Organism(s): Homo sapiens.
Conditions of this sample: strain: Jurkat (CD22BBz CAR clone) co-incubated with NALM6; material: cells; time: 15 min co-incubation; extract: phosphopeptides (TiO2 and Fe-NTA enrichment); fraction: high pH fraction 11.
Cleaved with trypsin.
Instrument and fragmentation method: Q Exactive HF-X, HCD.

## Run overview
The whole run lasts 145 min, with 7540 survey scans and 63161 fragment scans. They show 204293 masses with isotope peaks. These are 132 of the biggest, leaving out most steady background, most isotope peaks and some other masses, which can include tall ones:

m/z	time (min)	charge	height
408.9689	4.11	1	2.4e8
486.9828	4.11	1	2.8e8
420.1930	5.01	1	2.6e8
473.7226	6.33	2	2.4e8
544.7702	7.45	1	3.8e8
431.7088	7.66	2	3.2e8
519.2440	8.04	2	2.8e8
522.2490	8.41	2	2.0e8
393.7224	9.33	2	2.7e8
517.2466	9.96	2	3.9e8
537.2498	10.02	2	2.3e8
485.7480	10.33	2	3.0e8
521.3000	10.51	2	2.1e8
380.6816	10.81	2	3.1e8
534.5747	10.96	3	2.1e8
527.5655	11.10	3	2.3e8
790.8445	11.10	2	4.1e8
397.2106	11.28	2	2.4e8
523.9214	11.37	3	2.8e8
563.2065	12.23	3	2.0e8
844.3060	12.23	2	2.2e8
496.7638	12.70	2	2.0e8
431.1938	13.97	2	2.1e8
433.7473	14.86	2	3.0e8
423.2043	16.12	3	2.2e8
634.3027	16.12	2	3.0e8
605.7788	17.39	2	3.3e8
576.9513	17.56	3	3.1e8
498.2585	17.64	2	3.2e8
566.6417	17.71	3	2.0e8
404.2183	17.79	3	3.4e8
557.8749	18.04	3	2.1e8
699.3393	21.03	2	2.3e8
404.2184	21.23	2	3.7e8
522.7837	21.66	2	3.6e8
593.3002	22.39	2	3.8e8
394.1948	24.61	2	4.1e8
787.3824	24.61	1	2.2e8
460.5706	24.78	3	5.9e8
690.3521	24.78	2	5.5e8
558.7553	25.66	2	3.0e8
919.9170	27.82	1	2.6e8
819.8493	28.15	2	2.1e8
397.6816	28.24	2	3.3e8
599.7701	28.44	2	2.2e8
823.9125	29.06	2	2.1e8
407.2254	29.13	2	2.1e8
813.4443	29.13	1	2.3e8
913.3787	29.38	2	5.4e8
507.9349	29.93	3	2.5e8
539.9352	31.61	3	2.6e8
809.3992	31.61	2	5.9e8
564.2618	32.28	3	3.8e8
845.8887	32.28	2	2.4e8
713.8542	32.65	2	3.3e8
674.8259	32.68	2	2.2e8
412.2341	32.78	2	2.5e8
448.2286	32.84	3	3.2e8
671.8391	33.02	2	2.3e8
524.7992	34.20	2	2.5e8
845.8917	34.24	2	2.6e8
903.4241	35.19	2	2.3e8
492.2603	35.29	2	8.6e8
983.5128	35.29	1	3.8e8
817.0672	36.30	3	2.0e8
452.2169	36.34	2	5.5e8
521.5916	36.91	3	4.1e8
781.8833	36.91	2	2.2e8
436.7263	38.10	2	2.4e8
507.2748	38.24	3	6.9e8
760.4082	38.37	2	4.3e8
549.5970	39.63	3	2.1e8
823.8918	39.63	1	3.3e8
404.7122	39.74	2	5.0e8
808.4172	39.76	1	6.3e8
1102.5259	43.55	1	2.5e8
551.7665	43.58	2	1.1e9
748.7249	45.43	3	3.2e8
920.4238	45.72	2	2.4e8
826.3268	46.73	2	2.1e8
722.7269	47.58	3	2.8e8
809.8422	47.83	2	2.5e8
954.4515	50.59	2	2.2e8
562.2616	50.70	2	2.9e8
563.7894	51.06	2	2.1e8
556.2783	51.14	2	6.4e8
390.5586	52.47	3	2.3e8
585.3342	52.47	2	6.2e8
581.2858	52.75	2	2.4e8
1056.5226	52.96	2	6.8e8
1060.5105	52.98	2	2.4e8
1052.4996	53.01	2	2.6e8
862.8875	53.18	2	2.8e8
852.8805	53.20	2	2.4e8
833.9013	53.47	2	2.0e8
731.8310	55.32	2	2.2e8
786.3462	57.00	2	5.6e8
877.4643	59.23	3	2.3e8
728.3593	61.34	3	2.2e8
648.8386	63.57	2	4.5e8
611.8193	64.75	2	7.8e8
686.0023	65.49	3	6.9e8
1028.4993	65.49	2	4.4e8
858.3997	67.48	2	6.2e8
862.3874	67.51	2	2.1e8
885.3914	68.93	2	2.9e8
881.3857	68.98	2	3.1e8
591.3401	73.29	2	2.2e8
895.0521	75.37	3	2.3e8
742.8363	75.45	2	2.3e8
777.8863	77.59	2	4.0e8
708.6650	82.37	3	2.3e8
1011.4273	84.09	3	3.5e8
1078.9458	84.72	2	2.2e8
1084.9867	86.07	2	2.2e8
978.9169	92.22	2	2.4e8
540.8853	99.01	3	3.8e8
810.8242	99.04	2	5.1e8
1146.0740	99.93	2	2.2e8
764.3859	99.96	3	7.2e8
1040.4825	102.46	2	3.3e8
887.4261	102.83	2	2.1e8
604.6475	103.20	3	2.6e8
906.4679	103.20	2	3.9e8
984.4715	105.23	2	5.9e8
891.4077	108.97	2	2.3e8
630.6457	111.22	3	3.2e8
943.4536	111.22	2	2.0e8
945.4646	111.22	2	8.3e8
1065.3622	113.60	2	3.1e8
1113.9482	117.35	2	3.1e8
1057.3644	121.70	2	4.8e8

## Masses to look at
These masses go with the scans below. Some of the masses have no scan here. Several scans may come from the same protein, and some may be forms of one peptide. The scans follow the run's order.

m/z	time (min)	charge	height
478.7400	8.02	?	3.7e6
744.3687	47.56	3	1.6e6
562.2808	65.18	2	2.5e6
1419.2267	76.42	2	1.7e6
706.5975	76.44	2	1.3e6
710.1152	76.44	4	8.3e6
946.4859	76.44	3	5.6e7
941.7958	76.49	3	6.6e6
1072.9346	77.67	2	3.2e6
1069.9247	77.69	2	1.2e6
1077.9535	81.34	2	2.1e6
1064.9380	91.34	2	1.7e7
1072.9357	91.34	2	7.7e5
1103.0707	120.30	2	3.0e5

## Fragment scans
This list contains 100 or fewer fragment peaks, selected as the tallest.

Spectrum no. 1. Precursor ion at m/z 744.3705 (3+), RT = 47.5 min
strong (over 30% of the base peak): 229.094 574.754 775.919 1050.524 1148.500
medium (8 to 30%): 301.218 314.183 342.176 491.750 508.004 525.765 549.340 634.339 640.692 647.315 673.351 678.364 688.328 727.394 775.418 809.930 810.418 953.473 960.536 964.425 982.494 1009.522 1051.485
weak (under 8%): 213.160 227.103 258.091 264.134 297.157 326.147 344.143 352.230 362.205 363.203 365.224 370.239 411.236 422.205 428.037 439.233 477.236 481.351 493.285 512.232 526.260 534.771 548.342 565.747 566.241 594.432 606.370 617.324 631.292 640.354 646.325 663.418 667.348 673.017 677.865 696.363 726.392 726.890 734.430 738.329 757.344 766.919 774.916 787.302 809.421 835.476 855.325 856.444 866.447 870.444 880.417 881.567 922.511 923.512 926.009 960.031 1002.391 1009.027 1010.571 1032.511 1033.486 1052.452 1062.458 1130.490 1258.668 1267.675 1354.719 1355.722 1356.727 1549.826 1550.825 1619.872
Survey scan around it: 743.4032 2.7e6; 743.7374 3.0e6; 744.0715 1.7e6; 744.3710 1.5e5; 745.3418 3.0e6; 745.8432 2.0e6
Candidate: R(+6)T(ph)PAPEPEPC(cam)EASELPAK(+4)R(+6), probability 70%
What each peak is: y11^2 at 634.339, b8 at 964.425, b6 at 738.329, y11 at 1267.675, b8-H3PO4 at 866.447, b2 at 344.143, b4 at 512.232, b6-H3PO4 at 640.354, y4 at 481.351, y5 at 594.432

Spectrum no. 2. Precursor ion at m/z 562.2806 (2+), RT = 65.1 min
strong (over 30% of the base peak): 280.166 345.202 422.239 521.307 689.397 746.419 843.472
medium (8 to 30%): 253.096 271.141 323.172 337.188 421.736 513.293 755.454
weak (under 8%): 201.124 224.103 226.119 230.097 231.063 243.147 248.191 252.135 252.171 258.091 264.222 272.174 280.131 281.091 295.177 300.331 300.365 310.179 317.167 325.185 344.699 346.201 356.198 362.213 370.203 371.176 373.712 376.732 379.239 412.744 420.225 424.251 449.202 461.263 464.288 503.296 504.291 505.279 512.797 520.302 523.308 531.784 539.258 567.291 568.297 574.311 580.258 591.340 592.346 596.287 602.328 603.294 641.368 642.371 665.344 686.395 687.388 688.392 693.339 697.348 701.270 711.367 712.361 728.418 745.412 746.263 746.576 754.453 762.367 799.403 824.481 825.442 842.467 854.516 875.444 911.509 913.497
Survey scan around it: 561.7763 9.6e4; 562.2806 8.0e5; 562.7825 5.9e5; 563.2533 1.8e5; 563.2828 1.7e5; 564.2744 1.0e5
Candidate: S(ph)LPGPAPC(cam)LK(+4), probability 99%
What each peak is: y8^2 at 422.239, y7 at 746.419, y4 at 521.307, y6 at 689.397, y8 at 843.472, b3-H3PO4 at 280.166, y6^2 at 345.202, b4-H3PO4 at 337.188, prec-H3PO4^2 at 513.293, internal PGPA at 323.172, a2 at 253.096, y5 at 592.346, internal PC(cam) at 258.091, internal PC(cam)L at 371.176, b6-H3PO4 at 505.279, internal GPA at 226.119, y7^2 at 373.712, y2 at 264.222, b2 at 281.091, internal PGP at 252.135, internal PGPAPC(cam) at 580.258, b9-H3PO4 at 875.444, b8-H3PO4 at 762.367, b7-H3PO4 at 602.328, y4-H2O at 503.296, internal PC(cam)-CO at 230.097, y3 at 424.251, internal PGPAP at 420.225

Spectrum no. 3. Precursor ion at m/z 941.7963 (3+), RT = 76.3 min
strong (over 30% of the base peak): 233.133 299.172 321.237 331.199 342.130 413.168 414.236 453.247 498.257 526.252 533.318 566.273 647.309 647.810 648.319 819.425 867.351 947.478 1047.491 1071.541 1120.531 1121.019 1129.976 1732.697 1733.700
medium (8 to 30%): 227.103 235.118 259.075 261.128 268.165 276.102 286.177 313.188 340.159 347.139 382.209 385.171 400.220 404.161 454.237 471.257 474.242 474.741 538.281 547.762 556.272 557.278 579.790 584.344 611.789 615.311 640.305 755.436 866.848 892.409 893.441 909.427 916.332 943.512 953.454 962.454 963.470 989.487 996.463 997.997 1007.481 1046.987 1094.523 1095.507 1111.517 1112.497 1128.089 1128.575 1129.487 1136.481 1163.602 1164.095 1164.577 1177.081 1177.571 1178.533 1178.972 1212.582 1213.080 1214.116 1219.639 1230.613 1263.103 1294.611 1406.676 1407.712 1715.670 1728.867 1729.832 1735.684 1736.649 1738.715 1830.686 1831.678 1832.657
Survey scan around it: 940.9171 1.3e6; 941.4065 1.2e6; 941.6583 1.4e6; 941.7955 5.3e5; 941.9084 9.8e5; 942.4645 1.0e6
Candidate: NALTALFTSSGRPPSQPNTQDKT(ph)PSK, probability 85%; or NALTALFTSSGRPPSQPNTQDKTPS(ph)K, probability 5%
What each peak is (first sequence): y4-H3PO4 at 414.236, b3 at 299.172, y18-H3PO4^2 at 947.478, y19^2 13C at 1047.491, y20-H3PO4^2 at 1071.541, y3 at 331.199, b5-H2O at 453.247, y20^2 at 1120.531, y19-H3PO4^2 at 997.997, y22-H3PO4^2 13C at 1164.095, y23-H3PO4^2 at 1214.116, b4-H2O at 382.209, y22^2 13C at 1213.080, y19^2 at 1046.987, b5 at 471.257, b4 at 400.220, y23^2 at 1263.103, y21-H3PO4^2 at 1128.089, y18^2 at 996.463, y5 at 640.305, internal QPN at 340.159, y22-H3PO4^2 at 1163.602, b6 at 584.344, y21^2 at 1177.081, internal ALT-H2O at 268.165, b5-NH3 at 454.237, y22^2 at 1212.582, internal ALT at 286.177, y16^2 at 909.427, b12 at 1219.639, y20-H2O^2 at 1111.517, y3-H2O at 313.188, b10-NH3 at 989.487

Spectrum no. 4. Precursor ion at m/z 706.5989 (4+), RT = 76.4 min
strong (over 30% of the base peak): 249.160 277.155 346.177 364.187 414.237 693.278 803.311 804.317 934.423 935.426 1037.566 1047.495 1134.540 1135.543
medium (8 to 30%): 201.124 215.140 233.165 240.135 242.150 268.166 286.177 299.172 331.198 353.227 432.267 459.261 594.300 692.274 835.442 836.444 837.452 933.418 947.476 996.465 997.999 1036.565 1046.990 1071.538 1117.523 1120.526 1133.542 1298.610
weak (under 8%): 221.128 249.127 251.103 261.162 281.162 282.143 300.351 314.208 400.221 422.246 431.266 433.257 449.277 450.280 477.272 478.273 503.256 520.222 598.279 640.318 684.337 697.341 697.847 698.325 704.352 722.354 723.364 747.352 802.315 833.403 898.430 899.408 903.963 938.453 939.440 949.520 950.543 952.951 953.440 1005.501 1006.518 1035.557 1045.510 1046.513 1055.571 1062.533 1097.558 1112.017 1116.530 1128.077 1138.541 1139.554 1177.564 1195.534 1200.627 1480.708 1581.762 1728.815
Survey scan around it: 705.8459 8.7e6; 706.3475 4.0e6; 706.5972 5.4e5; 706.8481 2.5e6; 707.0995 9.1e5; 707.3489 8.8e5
The same neutral mass as scan 3, at another charge and at about the same time. Recurring here: scan 3's b3, b4, y3, y18^2, y19^2 and y20^2.
Candidate: NALTALFTSSGRPPSQPNTQDKT(ph)PSK, probability 85%
What each peak is: y19^2 13C at 1047.495, y4-H3PO4 at 414.237, b3 at 299.172, y19-H3PO4^2 at 997.999, y3 at 331.198, y19^2 at 1046.990, y18^2 at 996.465, y20^2 at 1120.526, y18-H3PO4^2 at 947.476, y20-H3PO4^2 at 1071.538, b3-NH3 at 282.143, b11-NH3 at 1046.513, y19^3 at 698.325, y17^2 at 952.951, y20-NH3^2 at 1112.017, y10^2 at 598.279, y17-H3PO4^2 at 903.963, b3-H2O at 281.162, y10 at 1195.534, b4 at 400.221, y20^3 at 747.352, b10 at 1006.518, y10-H3PO4 at 1097.558, y21-H3PO4^2 at 1128.077

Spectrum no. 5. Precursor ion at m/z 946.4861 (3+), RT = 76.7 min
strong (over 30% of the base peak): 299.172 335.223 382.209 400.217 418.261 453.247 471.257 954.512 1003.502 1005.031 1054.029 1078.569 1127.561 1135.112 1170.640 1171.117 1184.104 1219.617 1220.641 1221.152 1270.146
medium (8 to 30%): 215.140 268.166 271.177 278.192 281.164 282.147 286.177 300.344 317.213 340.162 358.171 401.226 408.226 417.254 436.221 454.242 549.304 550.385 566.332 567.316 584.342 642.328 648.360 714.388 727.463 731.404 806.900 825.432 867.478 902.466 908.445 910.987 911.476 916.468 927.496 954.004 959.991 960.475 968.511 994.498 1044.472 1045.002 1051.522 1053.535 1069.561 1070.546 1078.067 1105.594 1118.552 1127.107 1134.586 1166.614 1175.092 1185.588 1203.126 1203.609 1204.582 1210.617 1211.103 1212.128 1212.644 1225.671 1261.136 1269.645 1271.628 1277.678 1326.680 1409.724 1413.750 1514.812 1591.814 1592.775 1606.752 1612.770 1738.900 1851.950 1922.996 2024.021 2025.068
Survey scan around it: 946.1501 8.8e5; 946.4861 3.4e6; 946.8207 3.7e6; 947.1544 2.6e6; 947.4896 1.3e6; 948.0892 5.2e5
Against scan 3, the neutral mass is about 14.07 Da heavier. Shared peaks include that scan's b3, b4, b5 and b6. Moved by the same mass, divided by the ion's charge: that scan's y16^2 to 916.468, y18^2 to 1003.502, y19^2 to 1054.029, y20^2 to 1127.561, y21^2 to 1184.104.
Candidate: NALTALFTSSGR(+6)PPSQPNTQDK(+4)T(ph)PSK(+4), probability 95%; or NALTALFTSSGR(+6)PPSQPNTQDK(+4)TPS(ph)K(+4), probability 5%
What each peak is (first sequence): b3 at 299.172, y20^2 at 1127.561, y4-H3PO4 at 418.261, y20-H3PO4^2 at 1078.569, y19^2 at 1054.029, y23-H3PO4^2 at 1221.152, y19-H3PO4^2 at 1005.031, y3 at 335.223, b5-H2O at 453.247, y21-H3PO4^2 at 1135.112, y23^2 at 1270.146, y18^2 at 1003.502, y22-H3PO4^2 at 1170.640, y21^2 at 1184.104, y18-H3PO4^2 at 954.512, y22^2 at 1219.617, b5 at 471.257, b4 at 400.217, b4-H2O at 382.209, internal QPN at 340.162, y20-H2O^2 at 1118.552, internal ALT-H2O at 268.166, b12 at 1225.671, b6 at 584.342, y17^2 at 959.991, b6-NH3 at 567.316, y23-H2O^2 at 1261.136, y10 at 1203.609, internal LT at 215.140, y5 at 648.360, internal ALT at 286.177, y17-H3PO4^2 at 910.987, b6-H2O at 566.332, y16^2 at 916.468, y19-H2O^2 at 1045.002, y16-H3PO4^2 at 867.478, a3 at 271.177, y14^2 at 806.900, y22-H2O^2 at 1210.617, y18-H2O^2 at 994.498, y3-H2O at 317.213, b3-NH3 at 282.147, y24-H3PO4^2 at 1277.678, y24^2 at 1326.680, y14-H3PO4 at 1514.812, y14 at 1612.770, y10-H2O at 1185.588, y5-H3PO4 at 550.385, y21-H2O^2 at 1175.092, y10-H3PO4 at 1105.594, b23-H3PO4^2 at 1203.126, b7 at 731.404, y22-NH3^2 at 1211.103, b3-H2O at 281.164, b7-NH3 at 714.388, b9-NH3 at 902.466

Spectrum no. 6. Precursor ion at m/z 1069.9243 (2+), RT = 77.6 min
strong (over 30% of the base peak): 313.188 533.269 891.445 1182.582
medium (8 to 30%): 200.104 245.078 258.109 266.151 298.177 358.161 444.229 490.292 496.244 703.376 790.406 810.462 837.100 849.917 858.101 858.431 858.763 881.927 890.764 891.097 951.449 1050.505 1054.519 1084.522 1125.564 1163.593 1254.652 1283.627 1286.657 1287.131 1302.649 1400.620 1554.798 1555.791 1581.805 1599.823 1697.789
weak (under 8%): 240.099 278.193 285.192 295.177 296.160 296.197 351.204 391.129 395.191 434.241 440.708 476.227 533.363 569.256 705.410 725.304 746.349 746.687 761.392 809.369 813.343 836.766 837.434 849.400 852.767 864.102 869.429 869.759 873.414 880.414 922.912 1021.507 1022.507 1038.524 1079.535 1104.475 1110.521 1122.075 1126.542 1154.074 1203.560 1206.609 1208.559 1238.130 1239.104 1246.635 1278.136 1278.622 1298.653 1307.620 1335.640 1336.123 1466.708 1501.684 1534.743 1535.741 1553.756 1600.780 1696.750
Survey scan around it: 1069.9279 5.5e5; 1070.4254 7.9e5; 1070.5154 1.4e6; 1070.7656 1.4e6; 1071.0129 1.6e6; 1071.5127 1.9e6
Candidate: S(ph)SSM(ox)S(ph)SLTGAYTSGIPSSSR, probability 25%; or S(ph)SSM(ox)SS(ph)LTGAYTSGIPSSSR, probability 15%; or SSSM(ox)S(ph)S(ph)LTGAYTSGIPSSSR, probability 10%; or SSS(ph)M(ox)S(ph)SLTGAYTSGIPSSSR, probability 10%
What each peak is (first sequence): y5 at 533.269, y12 at 1182.582, y10 at 1054.519, y13 at 1283.627, y8 at 790.406, y7 at 703.376, y11 at 1125.564, internal IPS at 298.177, b4-H3PO4 at 391.129, y15-NH3 at 1466.708

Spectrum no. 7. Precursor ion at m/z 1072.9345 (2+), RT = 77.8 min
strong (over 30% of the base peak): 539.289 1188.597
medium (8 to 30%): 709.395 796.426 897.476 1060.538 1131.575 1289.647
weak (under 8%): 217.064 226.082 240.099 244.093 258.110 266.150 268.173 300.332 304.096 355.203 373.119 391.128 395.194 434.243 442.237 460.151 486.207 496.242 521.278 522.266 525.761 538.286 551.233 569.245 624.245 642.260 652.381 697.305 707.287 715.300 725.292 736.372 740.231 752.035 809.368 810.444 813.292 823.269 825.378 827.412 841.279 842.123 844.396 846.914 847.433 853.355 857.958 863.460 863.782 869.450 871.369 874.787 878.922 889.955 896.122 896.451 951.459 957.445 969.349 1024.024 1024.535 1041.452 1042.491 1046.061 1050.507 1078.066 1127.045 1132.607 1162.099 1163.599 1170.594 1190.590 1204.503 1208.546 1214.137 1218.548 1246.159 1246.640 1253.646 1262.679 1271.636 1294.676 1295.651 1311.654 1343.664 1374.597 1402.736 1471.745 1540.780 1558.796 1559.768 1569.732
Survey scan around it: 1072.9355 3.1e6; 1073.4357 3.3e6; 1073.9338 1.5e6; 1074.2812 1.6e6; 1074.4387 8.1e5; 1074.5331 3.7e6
Candidate: SSS(ph)M(ox)SS(ph)LTGAYTSGIPSSSR(+6), probability 40%; or SS(ph)SM(ox)SS(ph)LTGAYTSGIPSSSR(+6), probability 30%; or S(ph)SSM(ox)SS(ph)LTGAYTSGIPSSSR(+6), probability 20%
What each peak is (first sequence): y5 at 539.289, y12 at 1188.597, y10 at 1060.538, y13 at 1289.647, y9 at 897.476, y8 at 796.426, y7 at 709.395, y11 at 1131.575, b4-H3PO4 at 391.128, y14 at 1402.736, y16-H3PO4 at 1558.796, y15-H3PO4 at 1471.745, y3 at 355.203, y4 at 442.237, y6 at 652.381, y2 at 268.173, y5-NH3 at 522.266, y5-H2O at 521.278, b3-H3PO4 at 244.093, y13-H2O at 1271.636, y15-H3PO4^2 at 736.372, y12-H2O at 1170.594, y15 at 1569.732

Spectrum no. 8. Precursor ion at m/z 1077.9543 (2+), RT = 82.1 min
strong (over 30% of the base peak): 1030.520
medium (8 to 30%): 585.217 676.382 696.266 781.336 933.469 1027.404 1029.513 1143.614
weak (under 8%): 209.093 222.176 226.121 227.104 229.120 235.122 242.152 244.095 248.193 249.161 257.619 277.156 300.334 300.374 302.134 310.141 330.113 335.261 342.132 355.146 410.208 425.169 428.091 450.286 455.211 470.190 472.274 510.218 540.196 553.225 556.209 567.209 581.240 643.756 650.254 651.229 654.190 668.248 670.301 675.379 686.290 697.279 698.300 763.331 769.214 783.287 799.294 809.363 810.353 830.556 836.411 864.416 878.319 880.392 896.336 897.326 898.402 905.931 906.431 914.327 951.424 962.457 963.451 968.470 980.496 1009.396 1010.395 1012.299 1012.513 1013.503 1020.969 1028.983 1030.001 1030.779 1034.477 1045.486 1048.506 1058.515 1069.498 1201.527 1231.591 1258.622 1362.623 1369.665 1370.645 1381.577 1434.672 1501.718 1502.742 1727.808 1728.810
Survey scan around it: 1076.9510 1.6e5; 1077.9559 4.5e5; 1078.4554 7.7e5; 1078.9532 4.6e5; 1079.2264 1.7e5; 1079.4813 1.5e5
Candidate: MDT(ph)PEDQDLPPC(cam)PEDIAK(+4), probability 99%
What each peak is: y9 at 1030.520, b9-H3PO4 at 1027.404, y6 at 676.382, y8 at 933.469, internal PPC(cam)PED at 696.266, y10 at 1143.614, internal PEDQD at 585.217, internal PEDQDL at 698.300, b3 at 428.091, y9-H2O at 1012.513, internal PED at 342.132, b8 at 1012.299, b7-H3PO4 at 799.294, y11 at 1258.622, b8-H3PO4 at 914.327, internal PE at 227.104, y9-NH3 at 1013.503, b5 at 654.190, internal PPC(cam) at 355.146, y7 at 836.411, y16-H3PO4^2 13C at 906.431, b6 at 769.214, y13 at 1501.718, y2 at 222.176, b3-H3PO4 at 330.113, y12-NH3 at 1369.665, internal PPC(cam)PE at 581.240, y15 13C at 1728.810, y4 at 450.286, y16-H3PO4^2 at 905.931, internal PEDQ at 470.190, y15 at 1727.808, y15^2 at 864.416, y17-H3PO4^2 at 963.451, y3 at 335.261, b5-H3PO4 at 556.209, internal DQ at 244.095, internal PE-H2O at 209.093, internal PEDI at 455.211, internal DL at 229.120

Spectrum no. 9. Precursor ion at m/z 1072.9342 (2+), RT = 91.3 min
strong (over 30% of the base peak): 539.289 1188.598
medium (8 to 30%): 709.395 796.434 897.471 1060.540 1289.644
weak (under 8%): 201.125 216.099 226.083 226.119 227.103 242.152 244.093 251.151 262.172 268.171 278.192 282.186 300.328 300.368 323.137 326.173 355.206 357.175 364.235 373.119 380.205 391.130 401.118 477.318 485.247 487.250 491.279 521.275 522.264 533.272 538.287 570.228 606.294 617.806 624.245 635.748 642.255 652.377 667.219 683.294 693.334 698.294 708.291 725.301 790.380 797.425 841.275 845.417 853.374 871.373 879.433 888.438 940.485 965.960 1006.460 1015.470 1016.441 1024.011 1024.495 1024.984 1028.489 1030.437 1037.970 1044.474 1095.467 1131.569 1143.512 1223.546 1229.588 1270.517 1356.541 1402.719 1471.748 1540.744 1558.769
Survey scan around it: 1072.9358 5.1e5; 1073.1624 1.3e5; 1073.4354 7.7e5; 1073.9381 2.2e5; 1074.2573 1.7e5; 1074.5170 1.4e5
Candidate: SSS(ph)M(ox)SS(ph)LTGAYTSGIPSSSR(+6), probability 30%; or SS(ph)SM(ox)SS(ph)LTGAYTSGIPSSSR(+6), probability 25%; or S(ph)SSM(ox)SS(ph)LTGAYTSGIPSSSR(+6), probability 20%; or SSS(ph)M(ox)S(ph)SLTGAYTSGIPSSSR(+6), probability 10%
What each peak is (first sequence): y5 at 539.289, y12 at 1188.598, y13 at 1289.644, y10 at 1060.540, y9 at 897.471, y8 at 796.434, y7 at 709.395, y11 at 1131.569, y5-NH3 at 522.264, y5-H2O at 521.275, y15-H3PO4 at 1471.748, b4-H3PO4 at 391.130, y14 at 1402.719, y2 at 268.171, b3-H3PO4 at 244.093, y6 at 652.377, y16-H3PO4 at 1558.769, y3 at 355.206

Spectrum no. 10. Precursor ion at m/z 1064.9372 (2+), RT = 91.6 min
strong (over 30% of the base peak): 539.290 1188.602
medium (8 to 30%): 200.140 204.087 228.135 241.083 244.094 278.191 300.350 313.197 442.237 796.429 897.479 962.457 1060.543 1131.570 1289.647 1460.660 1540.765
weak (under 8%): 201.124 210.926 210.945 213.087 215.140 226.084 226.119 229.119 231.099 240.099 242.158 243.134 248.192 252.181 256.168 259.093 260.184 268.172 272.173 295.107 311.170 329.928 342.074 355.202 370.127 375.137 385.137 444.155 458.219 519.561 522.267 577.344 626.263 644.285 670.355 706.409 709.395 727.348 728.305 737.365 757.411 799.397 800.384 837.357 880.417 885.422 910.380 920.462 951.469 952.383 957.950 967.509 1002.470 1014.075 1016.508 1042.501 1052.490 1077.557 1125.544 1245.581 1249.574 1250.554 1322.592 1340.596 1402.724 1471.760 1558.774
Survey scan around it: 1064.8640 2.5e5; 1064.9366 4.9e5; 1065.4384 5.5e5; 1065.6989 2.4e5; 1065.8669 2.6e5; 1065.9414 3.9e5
Candidate: S(ph)SSMSS(ph)LTGAYTSGIPSSSR(+6), probability 35%; or SS(ph)SMSS(ph)LTGAYTSGIPSSSR(+6), probability 25%; or SSS(ph)MSS(ph)LTGAYTSGIPSSSR(+6), probability 25%; or S(ph)SSMS(ph)SLTGAYTSGIPSSSR(+6), probability 5%
What each peak is (first sequence): y5 at 539.290, y12 at 1188.602, y10 at 1060.543, y13 at 1289.647, y9 at 897.479, y8 at 796.429, y11 at 1131.570, b3-H3PO4 at 244.094, y4 at 442.237, y7 at 709.395, y14 at 1402.724, y16-H3PO4 at 1558.774, y15-H3PO4 at 1471.760, y2 at 268.172, b4-H3PO4 at 375.137, y5-NH3 at 522.267, y3 at 355.202, internal LT at 215.140, b3 at 342.074

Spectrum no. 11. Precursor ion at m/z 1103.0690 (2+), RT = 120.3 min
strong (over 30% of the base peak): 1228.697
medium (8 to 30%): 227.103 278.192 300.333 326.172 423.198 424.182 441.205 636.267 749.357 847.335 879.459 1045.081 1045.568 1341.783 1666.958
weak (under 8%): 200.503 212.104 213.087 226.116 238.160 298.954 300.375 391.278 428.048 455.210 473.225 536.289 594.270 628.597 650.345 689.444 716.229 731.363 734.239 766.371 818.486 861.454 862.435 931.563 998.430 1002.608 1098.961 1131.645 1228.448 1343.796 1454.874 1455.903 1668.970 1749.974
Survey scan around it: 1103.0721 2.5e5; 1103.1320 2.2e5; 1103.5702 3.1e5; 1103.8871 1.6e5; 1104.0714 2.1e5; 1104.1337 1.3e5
Candidate: QTQT(ph)PDLLPEALEAQVLPR(+6), probability 95%
What each peak is: y11 at 1228.697, y12 at 1341.783, y15 at 1666.958, y2 at 278.192, b4-H3PO4 at 441.205, b7-NH3 at 847.335, internal PDL at 326.172, internal PE at 227.103, b8-H3PO4 at 879.459, y16-H3PO4 at 1749.974, y13 at 1454.874, b2-NH3 at 213.087, y7 at 818.486, b6-NH3 at 734.239, y9 at 1002.608, b2-H2O at 212.104, y6 at 689.444, y8 at 931.563, b7-H3PO4 at 766.371, y3 at 391.278, y10 at 1131.645

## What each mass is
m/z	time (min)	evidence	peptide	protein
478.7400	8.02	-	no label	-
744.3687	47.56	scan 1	R(+6)T(ph)PAPEPEPC(cam)EASELPAK(+4)R(+6) (uncertain)	CIZ1, if the peptide is right
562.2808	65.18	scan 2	S(ph)LPGPAPC(cam)LK(+4)	AMPD2
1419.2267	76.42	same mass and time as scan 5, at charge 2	NALTALFTSSGR(+6)PPSQPNTQDK(+4)T(ph)PSK(+4) (site uncertain)	CIZ1
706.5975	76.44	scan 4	NALTALFTSSGRPPSQPNTQDKT(ph)PSK	CIZ1
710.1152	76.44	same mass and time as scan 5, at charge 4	NALTALFTSSGR(+6)PPSQPNTQDK(+4)T(ph)PSK(+4) (site uncertain)	CIZ1
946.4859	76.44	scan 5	NALTALFTSSGR(+6)PPSQPNTQDK(+4)T(ph)PSK(+4) (site uncertain)	CIZ1
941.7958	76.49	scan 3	NALTALFTSSGRPPSQPNTQDKT(ph)PSK (site uncertain)	CIZ1
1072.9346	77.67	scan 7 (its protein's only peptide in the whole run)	SSS(ph)M(ox)SS(ph)LTGAYTSGIPSSSR(+6) (site uncertain)	POM121C (rests on one peptide)
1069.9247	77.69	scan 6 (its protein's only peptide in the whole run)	S(ph)SSM(ox)S(ph)SLTGAYTSGIPSSSR (only a guess)	POM121C, if the peptide is right (rests on one peptide)
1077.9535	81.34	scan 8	MDT(ph)PEDQDLPPC(cam)PEDIAK(+4)	CIZ1
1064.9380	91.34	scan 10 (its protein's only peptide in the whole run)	S(ph)SSMSS(ph)LTGAYTSGIPSSSR(+6) (site uncertain)	POM121C (rests on one peptide)
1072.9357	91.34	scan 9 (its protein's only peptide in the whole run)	SSS(ph)M(ox)SS(ph)LTGAYTSGIPSSSR(+6) (only a guess)	POM121C, if the peptide is right (rests on one peptide)
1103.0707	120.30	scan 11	QTQT(ph)PDLLPEALEAQVLPR(+6)	CIZ1

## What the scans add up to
- Scans 3, 4, 5, 8 and 11: 3 peptides of Cip1-interacting zinc finger protein (CIZ1, Q9ULV3). These scans cover residues 223-240, 292-310 and 854-879 of its 898 residues. Scan 1 may belong here too.